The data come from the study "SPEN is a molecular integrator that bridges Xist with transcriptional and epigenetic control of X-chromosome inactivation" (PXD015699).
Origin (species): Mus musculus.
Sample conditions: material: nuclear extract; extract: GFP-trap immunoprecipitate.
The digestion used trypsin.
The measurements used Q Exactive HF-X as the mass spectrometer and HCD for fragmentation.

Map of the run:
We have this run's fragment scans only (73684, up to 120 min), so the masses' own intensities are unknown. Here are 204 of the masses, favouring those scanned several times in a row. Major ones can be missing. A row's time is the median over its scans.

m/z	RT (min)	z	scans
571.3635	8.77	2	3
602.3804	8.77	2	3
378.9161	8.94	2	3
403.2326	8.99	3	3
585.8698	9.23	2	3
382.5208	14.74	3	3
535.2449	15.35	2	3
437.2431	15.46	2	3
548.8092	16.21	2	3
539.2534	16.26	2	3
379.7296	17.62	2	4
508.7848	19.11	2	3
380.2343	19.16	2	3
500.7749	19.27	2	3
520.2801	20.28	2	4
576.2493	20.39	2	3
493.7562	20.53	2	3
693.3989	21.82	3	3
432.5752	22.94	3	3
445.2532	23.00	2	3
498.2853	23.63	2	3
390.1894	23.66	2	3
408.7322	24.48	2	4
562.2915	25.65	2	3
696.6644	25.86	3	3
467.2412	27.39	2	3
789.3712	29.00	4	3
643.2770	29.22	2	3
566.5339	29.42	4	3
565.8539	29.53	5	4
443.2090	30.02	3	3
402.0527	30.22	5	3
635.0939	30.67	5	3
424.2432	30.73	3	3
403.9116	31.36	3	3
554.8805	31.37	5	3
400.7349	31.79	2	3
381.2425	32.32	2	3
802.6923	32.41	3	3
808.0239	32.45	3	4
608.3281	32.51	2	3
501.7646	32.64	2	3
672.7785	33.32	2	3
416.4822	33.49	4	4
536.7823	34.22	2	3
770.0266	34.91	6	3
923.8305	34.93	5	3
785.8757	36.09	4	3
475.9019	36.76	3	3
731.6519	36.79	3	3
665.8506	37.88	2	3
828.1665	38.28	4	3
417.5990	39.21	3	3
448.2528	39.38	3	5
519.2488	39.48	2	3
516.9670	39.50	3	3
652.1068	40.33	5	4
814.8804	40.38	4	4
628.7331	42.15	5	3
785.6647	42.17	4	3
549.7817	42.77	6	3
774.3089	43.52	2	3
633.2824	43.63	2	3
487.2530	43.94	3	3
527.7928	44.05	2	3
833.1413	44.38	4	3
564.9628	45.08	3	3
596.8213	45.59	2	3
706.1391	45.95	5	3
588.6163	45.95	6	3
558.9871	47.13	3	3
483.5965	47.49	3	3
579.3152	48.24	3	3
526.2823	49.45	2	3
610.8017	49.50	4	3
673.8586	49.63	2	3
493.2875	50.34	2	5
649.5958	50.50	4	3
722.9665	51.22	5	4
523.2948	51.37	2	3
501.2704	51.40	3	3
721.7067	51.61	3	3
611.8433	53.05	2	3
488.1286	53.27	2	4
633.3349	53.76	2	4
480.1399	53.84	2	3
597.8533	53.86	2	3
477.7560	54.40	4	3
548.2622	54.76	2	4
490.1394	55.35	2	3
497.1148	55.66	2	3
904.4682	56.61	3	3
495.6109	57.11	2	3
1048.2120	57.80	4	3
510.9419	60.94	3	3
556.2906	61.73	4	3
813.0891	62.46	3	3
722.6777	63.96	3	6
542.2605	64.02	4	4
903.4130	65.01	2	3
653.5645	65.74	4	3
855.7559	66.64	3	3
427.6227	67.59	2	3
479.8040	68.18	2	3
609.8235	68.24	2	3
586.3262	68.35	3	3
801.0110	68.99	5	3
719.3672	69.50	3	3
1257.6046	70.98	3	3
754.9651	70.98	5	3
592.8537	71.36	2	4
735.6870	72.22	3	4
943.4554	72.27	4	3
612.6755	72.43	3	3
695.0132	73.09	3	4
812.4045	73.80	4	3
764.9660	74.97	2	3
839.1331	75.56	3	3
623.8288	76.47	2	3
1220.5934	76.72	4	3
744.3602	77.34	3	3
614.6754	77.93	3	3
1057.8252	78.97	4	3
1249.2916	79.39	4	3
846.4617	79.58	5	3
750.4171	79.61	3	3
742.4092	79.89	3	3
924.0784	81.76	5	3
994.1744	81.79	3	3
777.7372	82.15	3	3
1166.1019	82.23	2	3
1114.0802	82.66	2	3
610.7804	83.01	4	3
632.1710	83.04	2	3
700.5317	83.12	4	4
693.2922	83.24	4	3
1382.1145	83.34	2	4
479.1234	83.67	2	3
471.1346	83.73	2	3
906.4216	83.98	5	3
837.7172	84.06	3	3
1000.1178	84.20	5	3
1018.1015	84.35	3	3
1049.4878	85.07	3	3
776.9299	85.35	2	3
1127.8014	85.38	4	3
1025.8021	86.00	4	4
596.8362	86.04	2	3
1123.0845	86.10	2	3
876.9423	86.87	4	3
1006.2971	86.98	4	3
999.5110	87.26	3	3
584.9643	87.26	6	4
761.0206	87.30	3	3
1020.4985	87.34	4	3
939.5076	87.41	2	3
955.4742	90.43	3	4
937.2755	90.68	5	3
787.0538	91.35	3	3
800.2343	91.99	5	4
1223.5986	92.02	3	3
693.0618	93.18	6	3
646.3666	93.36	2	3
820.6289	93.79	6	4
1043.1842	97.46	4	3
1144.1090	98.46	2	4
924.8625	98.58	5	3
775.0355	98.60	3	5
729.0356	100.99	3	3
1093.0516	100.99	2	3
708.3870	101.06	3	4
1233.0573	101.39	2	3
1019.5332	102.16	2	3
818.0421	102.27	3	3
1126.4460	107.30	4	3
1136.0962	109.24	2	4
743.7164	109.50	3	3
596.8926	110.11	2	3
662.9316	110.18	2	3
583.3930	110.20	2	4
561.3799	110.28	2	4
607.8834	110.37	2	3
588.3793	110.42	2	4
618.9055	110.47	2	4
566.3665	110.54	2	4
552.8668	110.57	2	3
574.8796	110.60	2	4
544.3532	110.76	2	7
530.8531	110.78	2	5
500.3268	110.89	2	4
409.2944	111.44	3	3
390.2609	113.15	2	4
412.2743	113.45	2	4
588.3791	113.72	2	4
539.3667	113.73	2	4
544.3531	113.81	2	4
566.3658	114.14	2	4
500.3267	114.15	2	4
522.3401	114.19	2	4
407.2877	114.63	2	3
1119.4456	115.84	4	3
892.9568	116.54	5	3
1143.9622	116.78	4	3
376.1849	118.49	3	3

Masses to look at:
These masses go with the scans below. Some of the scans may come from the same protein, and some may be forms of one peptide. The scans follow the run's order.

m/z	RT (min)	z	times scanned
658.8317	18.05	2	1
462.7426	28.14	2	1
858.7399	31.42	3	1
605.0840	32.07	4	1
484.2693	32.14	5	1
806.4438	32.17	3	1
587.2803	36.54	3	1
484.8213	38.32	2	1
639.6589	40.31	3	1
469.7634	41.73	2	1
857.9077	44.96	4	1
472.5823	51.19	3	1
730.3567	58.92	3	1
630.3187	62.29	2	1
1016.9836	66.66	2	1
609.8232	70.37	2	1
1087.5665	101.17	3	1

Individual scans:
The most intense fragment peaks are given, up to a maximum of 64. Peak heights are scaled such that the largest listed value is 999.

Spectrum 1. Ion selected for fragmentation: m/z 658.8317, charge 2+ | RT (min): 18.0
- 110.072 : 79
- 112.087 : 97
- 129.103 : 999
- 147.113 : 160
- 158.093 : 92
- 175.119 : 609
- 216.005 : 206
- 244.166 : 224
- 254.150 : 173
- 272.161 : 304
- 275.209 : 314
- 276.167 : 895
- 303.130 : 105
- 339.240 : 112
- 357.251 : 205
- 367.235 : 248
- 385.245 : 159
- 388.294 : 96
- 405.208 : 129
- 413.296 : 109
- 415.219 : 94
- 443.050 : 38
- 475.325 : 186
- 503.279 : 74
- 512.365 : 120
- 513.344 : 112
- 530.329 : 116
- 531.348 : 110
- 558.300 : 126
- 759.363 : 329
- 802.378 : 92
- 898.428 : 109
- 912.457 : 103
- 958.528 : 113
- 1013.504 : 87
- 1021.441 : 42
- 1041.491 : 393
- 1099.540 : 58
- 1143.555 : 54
Peptide: SNTVRPQEETR (99%)
Source protein: DBF4-type zinc finger-containing protein 2 homolog (Zdbf2, Q5SS00)
Peak annotations:
y_1 175.119
y_2 276.167
y_3 405.208
y_6 759.363
b_3 303.130
b_5 558.300
b_8 912.457
b_9 1041.491
y_1-17 158.093
a_9 1013.504
immonium R-17 112.087

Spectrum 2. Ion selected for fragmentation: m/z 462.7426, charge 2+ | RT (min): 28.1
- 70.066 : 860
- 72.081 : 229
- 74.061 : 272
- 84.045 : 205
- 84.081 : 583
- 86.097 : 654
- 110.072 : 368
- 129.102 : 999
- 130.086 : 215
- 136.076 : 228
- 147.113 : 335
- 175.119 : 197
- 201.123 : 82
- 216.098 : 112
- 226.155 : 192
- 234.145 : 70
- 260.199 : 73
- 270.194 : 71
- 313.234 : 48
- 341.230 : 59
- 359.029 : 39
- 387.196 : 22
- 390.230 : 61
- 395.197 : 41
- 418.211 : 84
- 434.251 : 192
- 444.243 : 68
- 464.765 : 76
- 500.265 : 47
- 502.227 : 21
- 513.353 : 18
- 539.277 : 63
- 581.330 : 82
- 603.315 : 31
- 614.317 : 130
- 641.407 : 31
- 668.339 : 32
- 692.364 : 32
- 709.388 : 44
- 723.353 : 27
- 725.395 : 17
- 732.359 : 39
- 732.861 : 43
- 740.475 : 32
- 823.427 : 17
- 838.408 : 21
Peptide: TNQSSFLK (99%)
Source protein: DBF4-type zinc finger-containing protein 2 homolog (Zdbf2, Q5SS00)
Peak annotations:
y_1 147.113
y_2 260.199
y_5 581.330
y_6 709.388
y_7 823.427
b_2 216.098
y_1-18 129.102
y_1-17 130.086
y_6-17 692.364
a_1 74.061
immonium Q-17 84.045
immonium K-17 84.081
immonium L/I 86.097

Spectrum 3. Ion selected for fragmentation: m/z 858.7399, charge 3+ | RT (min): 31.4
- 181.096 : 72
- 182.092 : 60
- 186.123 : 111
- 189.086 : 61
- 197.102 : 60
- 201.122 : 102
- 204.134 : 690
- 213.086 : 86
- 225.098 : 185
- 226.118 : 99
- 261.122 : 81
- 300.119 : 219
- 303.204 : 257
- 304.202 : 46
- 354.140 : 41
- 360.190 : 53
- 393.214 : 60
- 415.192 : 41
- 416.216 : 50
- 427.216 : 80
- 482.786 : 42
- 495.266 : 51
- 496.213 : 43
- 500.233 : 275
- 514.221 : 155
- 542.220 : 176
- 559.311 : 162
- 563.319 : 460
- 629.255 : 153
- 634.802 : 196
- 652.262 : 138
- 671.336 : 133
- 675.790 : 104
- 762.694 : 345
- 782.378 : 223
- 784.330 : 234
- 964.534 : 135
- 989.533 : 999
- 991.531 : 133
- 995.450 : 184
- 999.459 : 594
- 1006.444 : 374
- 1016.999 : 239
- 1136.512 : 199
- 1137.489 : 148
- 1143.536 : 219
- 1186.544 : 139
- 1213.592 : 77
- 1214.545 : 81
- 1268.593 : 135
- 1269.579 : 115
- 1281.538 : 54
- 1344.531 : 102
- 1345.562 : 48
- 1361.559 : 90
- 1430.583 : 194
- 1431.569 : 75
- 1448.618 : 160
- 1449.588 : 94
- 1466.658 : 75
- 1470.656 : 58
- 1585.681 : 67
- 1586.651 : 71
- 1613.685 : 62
Peptide: STESHSEVSSASTASHPVTEPYVGK (90%)
Source protein: DBF4-type zinc finger-containing protein 2 homolog (Zdbf2, Q5SS00)
Peak annotations:
y_2 204.134
y_3 303.204
y_5 563.319
y_9 989.533
y_9^2 495.266
y_20^2 1016.999
b_2 189.086
b_5 542.220
b_6 629.255
b_14 1361.559
b_15 1448.618
b_16 1585.681
b_20^2 1006.444
b_22^2 1136.512
b_24^2 1214.545
y_2-18 186.123
b_3-18 300.119
b_15-18 1430.583
b_16-18^2 784.330
int(SH-28) 197.102
int(VT) 201.122
int(SH) 225.098
int(PY) 261.122
int(ESH) 354.140
int(PYV) 360.190
int(PVTE) 427.216

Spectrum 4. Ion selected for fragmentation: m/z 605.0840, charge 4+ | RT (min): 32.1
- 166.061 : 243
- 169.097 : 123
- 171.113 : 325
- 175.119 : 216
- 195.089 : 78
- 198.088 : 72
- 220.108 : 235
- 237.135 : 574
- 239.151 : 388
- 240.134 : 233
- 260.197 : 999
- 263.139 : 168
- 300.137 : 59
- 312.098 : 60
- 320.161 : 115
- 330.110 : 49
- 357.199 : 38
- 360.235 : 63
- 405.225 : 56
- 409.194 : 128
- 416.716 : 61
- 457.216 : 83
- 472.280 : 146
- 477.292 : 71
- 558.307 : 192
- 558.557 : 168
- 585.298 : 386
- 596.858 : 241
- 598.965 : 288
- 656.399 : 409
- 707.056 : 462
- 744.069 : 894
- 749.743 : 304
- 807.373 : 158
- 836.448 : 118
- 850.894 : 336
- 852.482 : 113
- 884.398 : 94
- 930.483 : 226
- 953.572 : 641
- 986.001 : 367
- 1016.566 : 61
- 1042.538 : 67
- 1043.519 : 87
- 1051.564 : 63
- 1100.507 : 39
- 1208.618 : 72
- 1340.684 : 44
Peptide: AVQSTINHVKEERPEKVPDLK (90%)
Source protein: E3 SUMO-protein ligase NSE2 (Nsmce2, Q91VT1)
Peak annotations:
y_2 260.197
y_4 472.280
y_14^2 852.482
y_17^2 1016.566
y_18^3 707.056
y_19^3 749.743
b_2 171.113
y_18-17^2 1051.564

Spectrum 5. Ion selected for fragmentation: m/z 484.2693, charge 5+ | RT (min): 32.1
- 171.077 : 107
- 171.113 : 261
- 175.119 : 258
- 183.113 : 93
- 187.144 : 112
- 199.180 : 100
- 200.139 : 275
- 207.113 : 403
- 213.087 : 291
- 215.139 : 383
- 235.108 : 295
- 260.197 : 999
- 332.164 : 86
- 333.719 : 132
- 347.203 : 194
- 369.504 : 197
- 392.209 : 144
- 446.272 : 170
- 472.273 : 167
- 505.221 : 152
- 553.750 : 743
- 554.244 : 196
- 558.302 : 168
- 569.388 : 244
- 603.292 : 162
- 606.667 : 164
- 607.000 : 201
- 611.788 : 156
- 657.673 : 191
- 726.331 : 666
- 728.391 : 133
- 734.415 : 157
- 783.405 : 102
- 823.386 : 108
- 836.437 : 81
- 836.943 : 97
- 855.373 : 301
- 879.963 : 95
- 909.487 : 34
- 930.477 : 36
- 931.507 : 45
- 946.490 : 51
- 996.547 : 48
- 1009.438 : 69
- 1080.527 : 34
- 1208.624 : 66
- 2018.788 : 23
The same neutral mass as scan 4, in a different charge state and at about the same time. Shared peaks include that scan's b_2, y_2 and y_4.
Peptide: AVQSTINHVKEERPEKVPDLK (90%)
Source protein: E3 SUMO-protein ligase NSE2 (Nsmce2, Q91VT1)
Peak annotations:
y_2 260.197
y_4 472.273
y_12^2 734.415
y_15^2 909.487
y_15^3 606.667
b_2 171.113
y_15^3 13C 607.000

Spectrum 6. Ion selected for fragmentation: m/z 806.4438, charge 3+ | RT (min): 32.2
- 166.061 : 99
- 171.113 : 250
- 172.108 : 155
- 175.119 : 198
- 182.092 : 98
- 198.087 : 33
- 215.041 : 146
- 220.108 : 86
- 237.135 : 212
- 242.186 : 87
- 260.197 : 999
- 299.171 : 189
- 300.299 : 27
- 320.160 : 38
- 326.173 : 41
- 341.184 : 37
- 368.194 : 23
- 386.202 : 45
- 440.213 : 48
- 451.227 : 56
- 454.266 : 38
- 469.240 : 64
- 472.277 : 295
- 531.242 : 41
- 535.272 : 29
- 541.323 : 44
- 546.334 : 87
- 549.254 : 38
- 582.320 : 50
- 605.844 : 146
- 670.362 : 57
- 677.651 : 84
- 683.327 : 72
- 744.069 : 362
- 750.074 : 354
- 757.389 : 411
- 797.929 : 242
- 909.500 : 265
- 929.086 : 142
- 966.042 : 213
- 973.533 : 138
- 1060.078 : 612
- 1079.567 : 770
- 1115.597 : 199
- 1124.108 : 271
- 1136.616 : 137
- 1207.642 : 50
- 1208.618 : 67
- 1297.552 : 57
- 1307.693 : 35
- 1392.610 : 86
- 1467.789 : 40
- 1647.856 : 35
The same neutral mass as scan 5, at another charge and at about the same time. The peaks in common include that scan's b_2, y_2, y_4 and y_15^2.
Peptide: AVQSTINHVKEERPEKVPDLK (98%)
Source protein: E3 SUMO-protein ligase NSE2 (Nsmce2, Q91VT1)
Peak annotations:
y_2 260.197
y_4 472.277
y_9^2 541.323
y_10^2 605.844
y_11^2 670.362
y_15^2 909.500
y_16^2 966.042
y_18^2 1060.078
y_19^2 1124.108
b_2 171.113
b_3 299.171
b_4 386.202
b_11 1207.642
b_17^2 973.533
b_19^2 1079.567
y_2-18 242.186
y_4-18 454.266
y_19-17^2 1115.597
b_4-18 368.194
b_5-18 469.240
b_6-18 582.320
int(HV) 237.135
int(PDL) 326.173

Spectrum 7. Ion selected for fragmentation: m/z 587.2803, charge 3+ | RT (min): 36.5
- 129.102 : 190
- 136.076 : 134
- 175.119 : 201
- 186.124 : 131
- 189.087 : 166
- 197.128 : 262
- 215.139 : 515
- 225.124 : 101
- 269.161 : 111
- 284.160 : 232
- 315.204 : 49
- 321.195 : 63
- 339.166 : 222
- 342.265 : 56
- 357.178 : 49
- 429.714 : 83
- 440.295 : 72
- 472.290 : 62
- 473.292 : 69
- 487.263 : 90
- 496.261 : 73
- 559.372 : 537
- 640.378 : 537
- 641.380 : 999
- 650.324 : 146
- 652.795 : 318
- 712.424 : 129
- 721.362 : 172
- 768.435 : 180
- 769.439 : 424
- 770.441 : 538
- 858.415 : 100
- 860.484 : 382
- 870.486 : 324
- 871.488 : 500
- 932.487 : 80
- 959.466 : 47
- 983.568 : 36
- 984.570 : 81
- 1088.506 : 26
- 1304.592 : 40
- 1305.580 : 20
Peptide: EINVSEETHAYSQPR (99%)
Source protein: DBF4-type zinc finger-containing protein 2 homolog (Zdbf2, Q5SS00)
Peak annotations:
y_1 175.119
y_4 487.263
y_5 650.324
y_6 721.362
y_7 858.415
y_7^2 429.714
y_8 959.466
y_9 1088.506
y_11 1304.592
y_11^2 652.795
b_3 357.178
b_2-18 225.124
b_3-18 339.166
a_2 215.139
immonium Y 136.076

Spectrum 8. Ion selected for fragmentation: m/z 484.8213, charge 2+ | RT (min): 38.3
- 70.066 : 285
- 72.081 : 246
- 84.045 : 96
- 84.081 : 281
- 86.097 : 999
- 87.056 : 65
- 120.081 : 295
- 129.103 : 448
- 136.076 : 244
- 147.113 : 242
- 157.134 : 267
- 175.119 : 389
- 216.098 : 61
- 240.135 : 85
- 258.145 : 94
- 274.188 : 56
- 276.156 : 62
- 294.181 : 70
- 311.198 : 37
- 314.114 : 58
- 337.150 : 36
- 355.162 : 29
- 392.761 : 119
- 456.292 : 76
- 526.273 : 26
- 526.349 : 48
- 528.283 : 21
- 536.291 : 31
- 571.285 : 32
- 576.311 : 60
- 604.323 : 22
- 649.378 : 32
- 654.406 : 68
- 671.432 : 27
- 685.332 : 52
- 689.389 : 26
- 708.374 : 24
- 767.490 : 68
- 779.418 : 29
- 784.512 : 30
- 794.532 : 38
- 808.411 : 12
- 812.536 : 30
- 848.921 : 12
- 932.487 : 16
Peptide: unassigned

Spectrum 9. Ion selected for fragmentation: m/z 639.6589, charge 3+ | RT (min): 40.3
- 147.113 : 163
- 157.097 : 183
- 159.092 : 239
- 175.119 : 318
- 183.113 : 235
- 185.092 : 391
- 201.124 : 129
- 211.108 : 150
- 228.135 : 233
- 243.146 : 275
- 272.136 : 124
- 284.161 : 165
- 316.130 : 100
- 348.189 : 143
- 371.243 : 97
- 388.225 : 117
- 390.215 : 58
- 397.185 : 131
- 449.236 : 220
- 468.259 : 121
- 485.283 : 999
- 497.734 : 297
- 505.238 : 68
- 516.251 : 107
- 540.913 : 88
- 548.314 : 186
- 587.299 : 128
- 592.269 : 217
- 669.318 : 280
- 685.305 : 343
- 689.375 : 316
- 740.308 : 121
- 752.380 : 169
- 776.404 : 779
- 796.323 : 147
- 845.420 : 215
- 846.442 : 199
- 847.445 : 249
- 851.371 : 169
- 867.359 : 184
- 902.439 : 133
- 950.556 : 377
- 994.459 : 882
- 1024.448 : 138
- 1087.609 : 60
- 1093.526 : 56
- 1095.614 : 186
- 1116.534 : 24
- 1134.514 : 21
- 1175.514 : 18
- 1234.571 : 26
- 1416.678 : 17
Peptide: LNWEDTAHPVTHQLQK (90%)
Source protein: DBF4-type zinc finger-containing protein 2 homolog (Zdbf2, Q5SS00)
Peak annotations:
y_1 147.113
y_8 950.556
y_9 1087.609
y_13^2 752.380
y_14^2 845.420
y_15^2 902.439
b_2 228.135
b_2-17 211.108
b_3-17 397.185
immonium W 159.092

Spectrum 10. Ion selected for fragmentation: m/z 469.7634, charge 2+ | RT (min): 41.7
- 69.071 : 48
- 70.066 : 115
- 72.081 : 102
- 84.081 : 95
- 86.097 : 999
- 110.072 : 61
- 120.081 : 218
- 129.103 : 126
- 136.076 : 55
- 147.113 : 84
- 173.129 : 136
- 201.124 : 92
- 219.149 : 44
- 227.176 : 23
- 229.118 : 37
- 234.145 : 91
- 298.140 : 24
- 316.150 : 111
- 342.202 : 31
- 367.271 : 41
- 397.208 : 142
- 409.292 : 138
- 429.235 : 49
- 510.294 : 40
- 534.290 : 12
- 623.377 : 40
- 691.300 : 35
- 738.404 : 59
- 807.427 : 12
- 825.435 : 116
Peptide: ISDLIYSK (99%)
Source protein: DBF4-type zinc finger-containing protein 2 homolog (Zdbf2, Q5SS00)
Peak annotations:
y_1 147.113
y_2 234.145
y_3 397.208
y_4 510.294
y_5 623.377
y_6 738.404
y_7 825.435
b_2 201.124
b_3 316.150
b_4 429.235
y_1-18 129.103
y_7-18 807.427
b_3-18 298.140
a_2 173.129
int(LI) 227.176
int(DL) 229.118
int(DLI) 342.202
immonium K-17 84.081
immonium L/I 86.097
immonium Y 136.076

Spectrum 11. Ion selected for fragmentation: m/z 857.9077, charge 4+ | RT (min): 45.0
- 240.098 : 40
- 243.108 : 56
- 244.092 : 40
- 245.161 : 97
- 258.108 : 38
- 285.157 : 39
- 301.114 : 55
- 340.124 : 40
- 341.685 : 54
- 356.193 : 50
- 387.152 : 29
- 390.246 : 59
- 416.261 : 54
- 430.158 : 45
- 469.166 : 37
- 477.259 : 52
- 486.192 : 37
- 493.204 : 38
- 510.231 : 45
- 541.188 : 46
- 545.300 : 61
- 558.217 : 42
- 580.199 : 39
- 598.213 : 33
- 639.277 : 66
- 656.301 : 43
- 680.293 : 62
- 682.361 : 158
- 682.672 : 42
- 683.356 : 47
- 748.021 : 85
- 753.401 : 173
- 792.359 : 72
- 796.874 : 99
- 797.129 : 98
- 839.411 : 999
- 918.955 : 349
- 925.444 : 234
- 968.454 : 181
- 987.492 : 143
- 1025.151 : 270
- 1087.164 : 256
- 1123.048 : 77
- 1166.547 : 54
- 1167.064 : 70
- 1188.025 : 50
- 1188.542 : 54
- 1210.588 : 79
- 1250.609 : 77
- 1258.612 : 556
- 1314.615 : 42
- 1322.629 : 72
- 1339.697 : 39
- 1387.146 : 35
Peptide: AVGQGNEEQPSSAEAHPERDGSLETVAHELQR (90%)
Source protein: DBF4-type zinc finger-containing protein 2 homolog (Zdbf2, Q5SS00)
Peak annotations:
y_3 416.261
y_4 545.300
y_5 682.361
y_5^2 341.685
y_6 753.401
y_8^2 477.259
y_12 1339.697
y_16^2 918.955
y_17^2 987.492
y_20^2 1123.048
y_21^2 1166.547
y_23^2 1258.612
y_23^3 839.411
y_24^2 1322.629
y_25^2 1387.146
y_28^3 1025.151
b_4 356.193
b_7 656.301
b_6-17 510.231
b_7-17 639.277
int(EQ-18) 240.098
int(GQG) 243.108
int(NE) 244.092
int(EQ) 258.108
int(VGQ) 285.157
int(GNE) 301.114
int(EEQ) 387.152
int(GNEE) 430.158

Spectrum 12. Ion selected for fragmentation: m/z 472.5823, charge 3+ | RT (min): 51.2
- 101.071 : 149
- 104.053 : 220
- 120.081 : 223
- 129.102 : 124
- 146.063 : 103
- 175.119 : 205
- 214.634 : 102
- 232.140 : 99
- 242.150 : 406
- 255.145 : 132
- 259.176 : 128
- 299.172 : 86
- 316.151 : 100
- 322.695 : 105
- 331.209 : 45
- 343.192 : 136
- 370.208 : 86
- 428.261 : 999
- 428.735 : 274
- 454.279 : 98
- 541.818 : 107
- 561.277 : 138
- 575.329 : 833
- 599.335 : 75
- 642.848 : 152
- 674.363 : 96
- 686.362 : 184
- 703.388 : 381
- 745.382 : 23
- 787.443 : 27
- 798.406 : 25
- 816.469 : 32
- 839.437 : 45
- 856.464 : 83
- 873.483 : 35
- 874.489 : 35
Peptide: MSDLIPDEALRR (99%)
Source protein: E3 SUMO-protein ligase NSE2 (Nsmce2, Q91VT1)
Peak annotations:
y_1 175.119
y_5^2 322.695
y_7 856.464
y_7^2 428.735
y_9^2 541.818
y_10^2 599.335
y_11^2 642.848
y_7-17 839.437
int(SDL) 316.151
immonium M 104.053

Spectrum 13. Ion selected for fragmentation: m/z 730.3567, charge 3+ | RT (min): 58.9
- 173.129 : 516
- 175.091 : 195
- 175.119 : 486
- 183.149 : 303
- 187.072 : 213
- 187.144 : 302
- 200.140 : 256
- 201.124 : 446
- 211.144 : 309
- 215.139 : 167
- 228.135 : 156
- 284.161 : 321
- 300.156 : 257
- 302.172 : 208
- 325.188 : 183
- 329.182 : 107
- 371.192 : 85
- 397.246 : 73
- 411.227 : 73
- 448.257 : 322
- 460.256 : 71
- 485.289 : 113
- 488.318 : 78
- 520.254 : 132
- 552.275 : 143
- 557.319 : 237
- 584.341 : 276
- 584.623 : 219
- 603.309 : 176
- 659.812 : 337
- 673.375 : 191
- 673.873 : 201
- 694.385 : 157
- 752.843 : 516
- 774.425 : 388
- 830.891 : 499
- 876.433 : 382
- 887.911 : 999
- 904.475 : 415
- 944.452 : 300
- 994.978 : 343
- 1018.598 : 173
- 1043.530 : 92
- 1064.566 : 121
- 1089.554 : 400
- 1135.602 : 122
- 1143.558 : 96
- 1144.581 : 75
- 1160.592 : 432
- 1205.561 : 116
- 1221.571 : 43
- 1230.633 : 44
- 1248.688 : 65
Peptide: SLTINGVADENALAEECQRR (90%)
Source protein: DnaJ homolog subfamily B member 6 (Dnajb6, O54946)
Peak annotations:
y_1 175.119
y_11^2 659.812
y_13^2 752.843
y_15^2 830.891
y_16^2 887.911
y_17^2 944.452
y_18^2 994.978
b_2 201.124
b_3 302.172
b_3-18 284.161
b_4-18 397.246
a_2 173.129
int(GVA) 228.135
int(TIN) 329.182

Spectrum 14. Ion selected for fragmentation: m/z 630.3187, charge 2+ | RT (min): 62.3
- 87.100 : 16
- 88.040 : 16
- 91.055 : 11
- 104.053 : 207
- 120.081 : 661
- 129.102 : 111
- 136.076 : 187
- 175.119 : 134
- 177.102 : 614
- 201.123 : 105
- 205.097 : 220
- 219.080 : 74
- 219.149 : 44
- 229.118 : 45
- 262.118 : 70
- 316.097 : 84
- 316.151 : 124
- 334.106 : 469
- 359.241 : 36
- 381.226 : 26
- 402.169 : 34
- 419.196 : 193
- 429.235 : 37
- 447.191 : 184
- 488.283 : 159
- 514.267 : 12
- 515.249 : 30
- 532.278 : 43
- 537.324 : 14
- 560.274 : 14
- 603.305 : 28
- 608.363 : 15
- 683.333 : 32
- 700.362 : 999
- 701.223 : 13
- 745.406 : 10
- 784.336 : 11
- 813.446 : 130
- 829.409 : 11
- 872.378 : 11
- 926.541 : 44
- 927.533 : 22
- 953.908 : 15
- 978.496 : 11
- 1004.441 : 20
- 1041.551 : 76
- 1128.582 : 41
Peptide: MSDLIPDEALR (99%)
Source protein: E3 SUMO-protein ligase NSE2 (Nsmce2, Q91VT1)
Peak annotations:
y_1 175.119
y_3 359.241
y_4 488.283
y_5 603.305
y_6 700.362
y_7 813.446
y_9 1041.551
y_10 1128.582
b_2 219.080
b_3 334.106
b_4 447.191
b_5 560.274
y_6-17 683.333
b_3-18 316.097
a_4 419.196
a_5 532.278
int(DL-28) 201.123
int(DL) 229.118
int(SDL) 316.151
int(SDLI) 429.235
immonium D 88.040
immonium M 104.053

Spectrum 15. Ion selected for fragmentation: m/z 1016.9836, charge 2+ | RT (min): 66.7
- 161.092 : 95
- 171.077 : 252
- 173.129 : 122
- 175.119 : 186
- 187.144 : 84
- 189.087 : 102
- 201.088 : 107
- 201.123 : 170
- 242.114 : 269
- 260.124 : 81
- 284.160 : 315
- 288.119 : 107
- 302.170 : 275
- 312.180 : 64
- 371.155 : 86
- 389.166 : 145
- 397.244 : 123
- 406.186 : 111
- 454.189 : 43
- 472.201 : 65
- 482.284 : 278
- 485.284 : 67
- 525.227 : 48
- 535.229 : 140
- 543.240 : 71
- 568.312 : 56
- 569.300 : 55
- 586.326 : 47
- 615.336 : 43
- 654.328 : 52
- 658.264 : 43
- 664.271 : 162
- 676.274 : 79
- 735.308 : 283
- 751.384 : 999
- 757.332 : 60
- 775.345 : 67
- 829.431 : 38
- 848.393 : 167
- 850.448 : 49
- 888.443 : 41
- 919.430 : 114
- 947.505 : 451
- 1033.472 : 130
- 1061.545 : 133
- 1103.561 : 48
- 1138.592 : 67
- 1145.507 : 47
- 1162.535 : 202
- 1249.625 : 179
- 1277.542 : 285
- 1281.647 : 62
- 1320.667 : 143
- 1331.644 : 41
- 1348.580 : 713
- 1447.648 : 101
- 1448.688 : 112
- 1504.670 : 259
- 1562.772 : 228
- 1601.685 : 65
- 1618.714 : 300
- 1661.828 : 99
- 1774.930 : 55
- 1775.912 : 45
Compared with scan 13, this peptide measures about 156.10 Da lighter. The peaks in common include scan 13's b_2, b_3 and y_1.
Peptide: SLTINGVADENALAEECQR (99%)
Source protein: DnaJ homolog subfamily B member 6 (Dnajb6, O54946)
Peak annotations:
y_1 175.119
y_3 406.186
y_4 535.229
y_5 664.271
y_6 735.308
y_7 848.393
y_8 919.430
y_9 1033.472
y_11 1277.542
y_12 1348.580
y_13 1447.648
y_14 1504.670
y_15 1618.714
b_2 201.123
b_3 302.170
y_15-17 1601.685
b_3-18 284.160
b_4-18 397.244
b_6-18 568.312
a_2 173.129
int(AE) 201.088

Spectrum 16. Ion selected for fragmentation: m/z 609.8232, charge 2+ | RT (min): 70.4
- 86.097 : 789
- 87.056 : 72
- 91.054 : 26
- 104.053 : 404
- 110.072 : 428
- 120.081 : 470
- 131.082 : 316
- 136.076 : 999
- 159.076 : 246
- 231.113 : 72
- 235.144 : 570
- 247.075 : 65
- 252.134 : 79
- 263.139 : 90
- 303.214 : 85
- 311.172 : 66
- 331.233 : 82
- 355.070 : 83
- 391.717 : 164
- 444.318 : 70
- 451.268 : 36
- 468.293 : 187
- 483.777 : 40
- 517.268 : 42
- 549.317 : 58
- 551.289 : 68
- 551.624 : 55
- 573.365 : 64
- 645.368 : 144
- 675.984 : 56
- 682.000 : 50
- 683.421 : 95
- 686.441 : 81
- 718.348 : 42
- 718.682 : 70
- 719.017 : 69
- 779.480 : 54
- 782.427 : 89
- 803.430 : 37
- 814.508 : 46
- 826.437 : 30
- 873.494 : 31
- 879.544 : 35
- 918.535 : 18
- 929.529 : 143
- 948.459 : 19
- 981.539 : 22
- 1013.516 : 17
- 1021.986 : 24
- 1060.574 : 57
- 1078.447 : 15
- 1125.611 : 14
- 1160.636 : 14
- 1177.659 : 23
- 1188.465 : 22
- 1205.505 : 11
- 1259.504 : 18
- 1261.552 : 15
Peptide: SAMDQLELALK (99%)
Source protein: DBF4-type zinc finger-containing protein 2 homolog (Zdbf2, Q5SS00)
Peak annotations:
y_3 331.233
y_4 444.318
y_5 573.365
y_6 686.441
y_7 814.508
y_8 929.529
y_9 1060.574
b_2 159.076
a_2 131.082
immonium L/I 86.097
immonium M 104.053
Apparently also in the isolation window: LAIHNPNLPATLPVNSPTLPPVR (4+, m/z 608.60): y_4 468.293, b_5 549.317, y_7 779.480, b_8 873.494

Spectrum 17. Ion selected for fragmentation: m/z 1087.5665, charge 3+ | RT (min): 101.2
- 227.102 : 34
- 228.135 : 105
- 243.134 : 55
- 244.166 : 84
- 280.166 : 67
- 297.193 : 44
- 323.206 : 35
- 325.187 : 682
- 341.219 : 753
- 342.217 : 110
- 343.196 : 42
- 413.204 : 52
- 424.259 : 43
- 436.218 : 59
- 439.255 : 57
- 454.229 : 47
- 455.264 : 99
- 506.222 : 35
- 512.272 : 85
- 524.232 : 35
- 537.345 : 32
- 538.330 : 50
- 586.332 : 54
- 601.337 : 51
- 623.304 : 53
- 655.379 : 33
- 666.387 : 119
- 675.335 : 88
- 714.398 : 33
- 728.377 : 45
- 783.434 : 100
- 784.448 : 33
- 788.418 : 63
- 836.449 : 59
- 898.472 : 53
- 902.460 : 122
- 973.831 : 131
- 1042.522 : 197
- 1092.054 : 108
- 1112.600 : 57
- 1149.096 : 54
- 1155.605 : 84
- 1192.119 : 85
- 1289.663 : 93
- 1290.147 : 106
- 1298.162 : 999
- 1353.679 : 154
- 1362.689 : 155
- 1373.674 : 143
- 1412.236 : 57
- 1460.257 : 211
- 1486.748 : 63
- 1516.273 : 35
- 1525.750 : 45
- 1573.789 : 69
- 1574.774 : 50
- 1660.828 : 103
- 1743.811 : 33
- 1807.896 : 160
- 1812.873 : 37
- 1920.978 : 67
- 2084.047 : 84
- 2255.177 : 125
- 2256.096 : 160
Peptide: VLEPVQPDSLVYIFSSLSMKEDQSLNPPK (99%)
Source protein: DBF4-type zinc finger-containing protein 2 homolog (Zdbf2, Q5SS00)
Peak annotations:
y_2 244.166
y_3 341.219
y_4 455.264
y_4^2 228.135
y_6 655.379
y_7 783.434
y_8 898.472
y_10 1155.605
y_12 1373.674
y_13 1486.748
y_14 1573.789
y_15 1660.828
y_16 1807.896
y_17 1920.978
y_18 2084.047
y_18^2 1042.522
y_19^2 1092.054
y_21^2 1192.119
y_23^2 1298.162
y_26^2 1460.257
y_26^3 973.831
b_4 439.255
b_5 538.330
b_6 666.387
y_3-18 323.206
y_23-17^2 1289.663
y_24-17^2 1353.679
y_27-17^2 1516.273
int(EP) 227.102
int(LE) 243.134
int(PVQ) 325.187
int(PDSL) 413.204
int(EPVQ) 454.229
int(PDSLV) 512.272
int(PDSLVY) 675.335

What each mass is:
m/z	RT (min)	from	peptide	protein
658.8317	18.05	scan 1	SNTVRPQEETR	Zdbf2
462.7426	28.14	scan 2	TNQSSFLK	Zdbf2
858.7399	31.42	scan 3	STESHSEVSSASTASHPVTEPYVGK	Zdbf2
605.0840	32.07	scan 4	AVQSTINHVKEERPEKVPDLK	Nsmce2
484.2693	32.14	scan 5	AVQSTINHVKEERPEKVPDLK	Nsmce2
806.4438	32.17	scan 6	AVQSTINHVKEERPEKVPDLK	Nsmce2
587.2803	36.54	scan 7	EINVSEETHAYSQPR	Zdbf2
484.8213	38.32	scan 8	no label	-
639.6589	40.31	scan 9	LNWEDTAHPVTHQLQK	Zdbf2
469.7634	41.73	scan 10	ISDLIYSK	Zdbf2
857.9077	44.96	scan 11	AVGQGNEEQPSSAEAHPERDGSLETVAHELQR	Zdbf2
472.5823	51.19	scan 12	MSDLIPDEALRR	Nsmce2
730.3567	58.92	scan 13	SLTINGVADENALAEECQRR	Dnajb6
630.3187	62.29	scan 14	MSDLIPDEALR	Nsmce2
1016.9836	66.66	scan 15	SLTINGVADENALAEECQR	Dnajb6
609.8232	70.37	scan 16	SAMDQLELALK	Zdbf2
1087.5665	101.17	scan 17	VLEPVQPDSLVYIFSSLSMKEDQSLNPPK	Zdbf2

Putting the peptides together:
- Scans 1, 2, 3, 7, 9, 10, 11, 16 and 17: 9 peptides of DBF4-type zinc finger-containing protein 2 homolog (Zdbf2, Q5SS00). These scans cover residues 324-334, 442-456, 599-630, 967-991, 1127-1134, 1145-1155, 1688-1703, 1976-2004 and 2087-2094 of its 2493 residues.
- Scans 4, 5, 6, 12 and 14: 3 peptides of E3 SUMO-protein ligase NSE2 (Nsmce2, Q91VT1). These scans cover residues 81-101 and 222-233 of its 247 residues.
- Scans 13 and 15: 2 peptides of DnaJ homolog subfamily B member 6 (Dnajb6, O54946). These scans cover residues 227-246 of its 365 residues.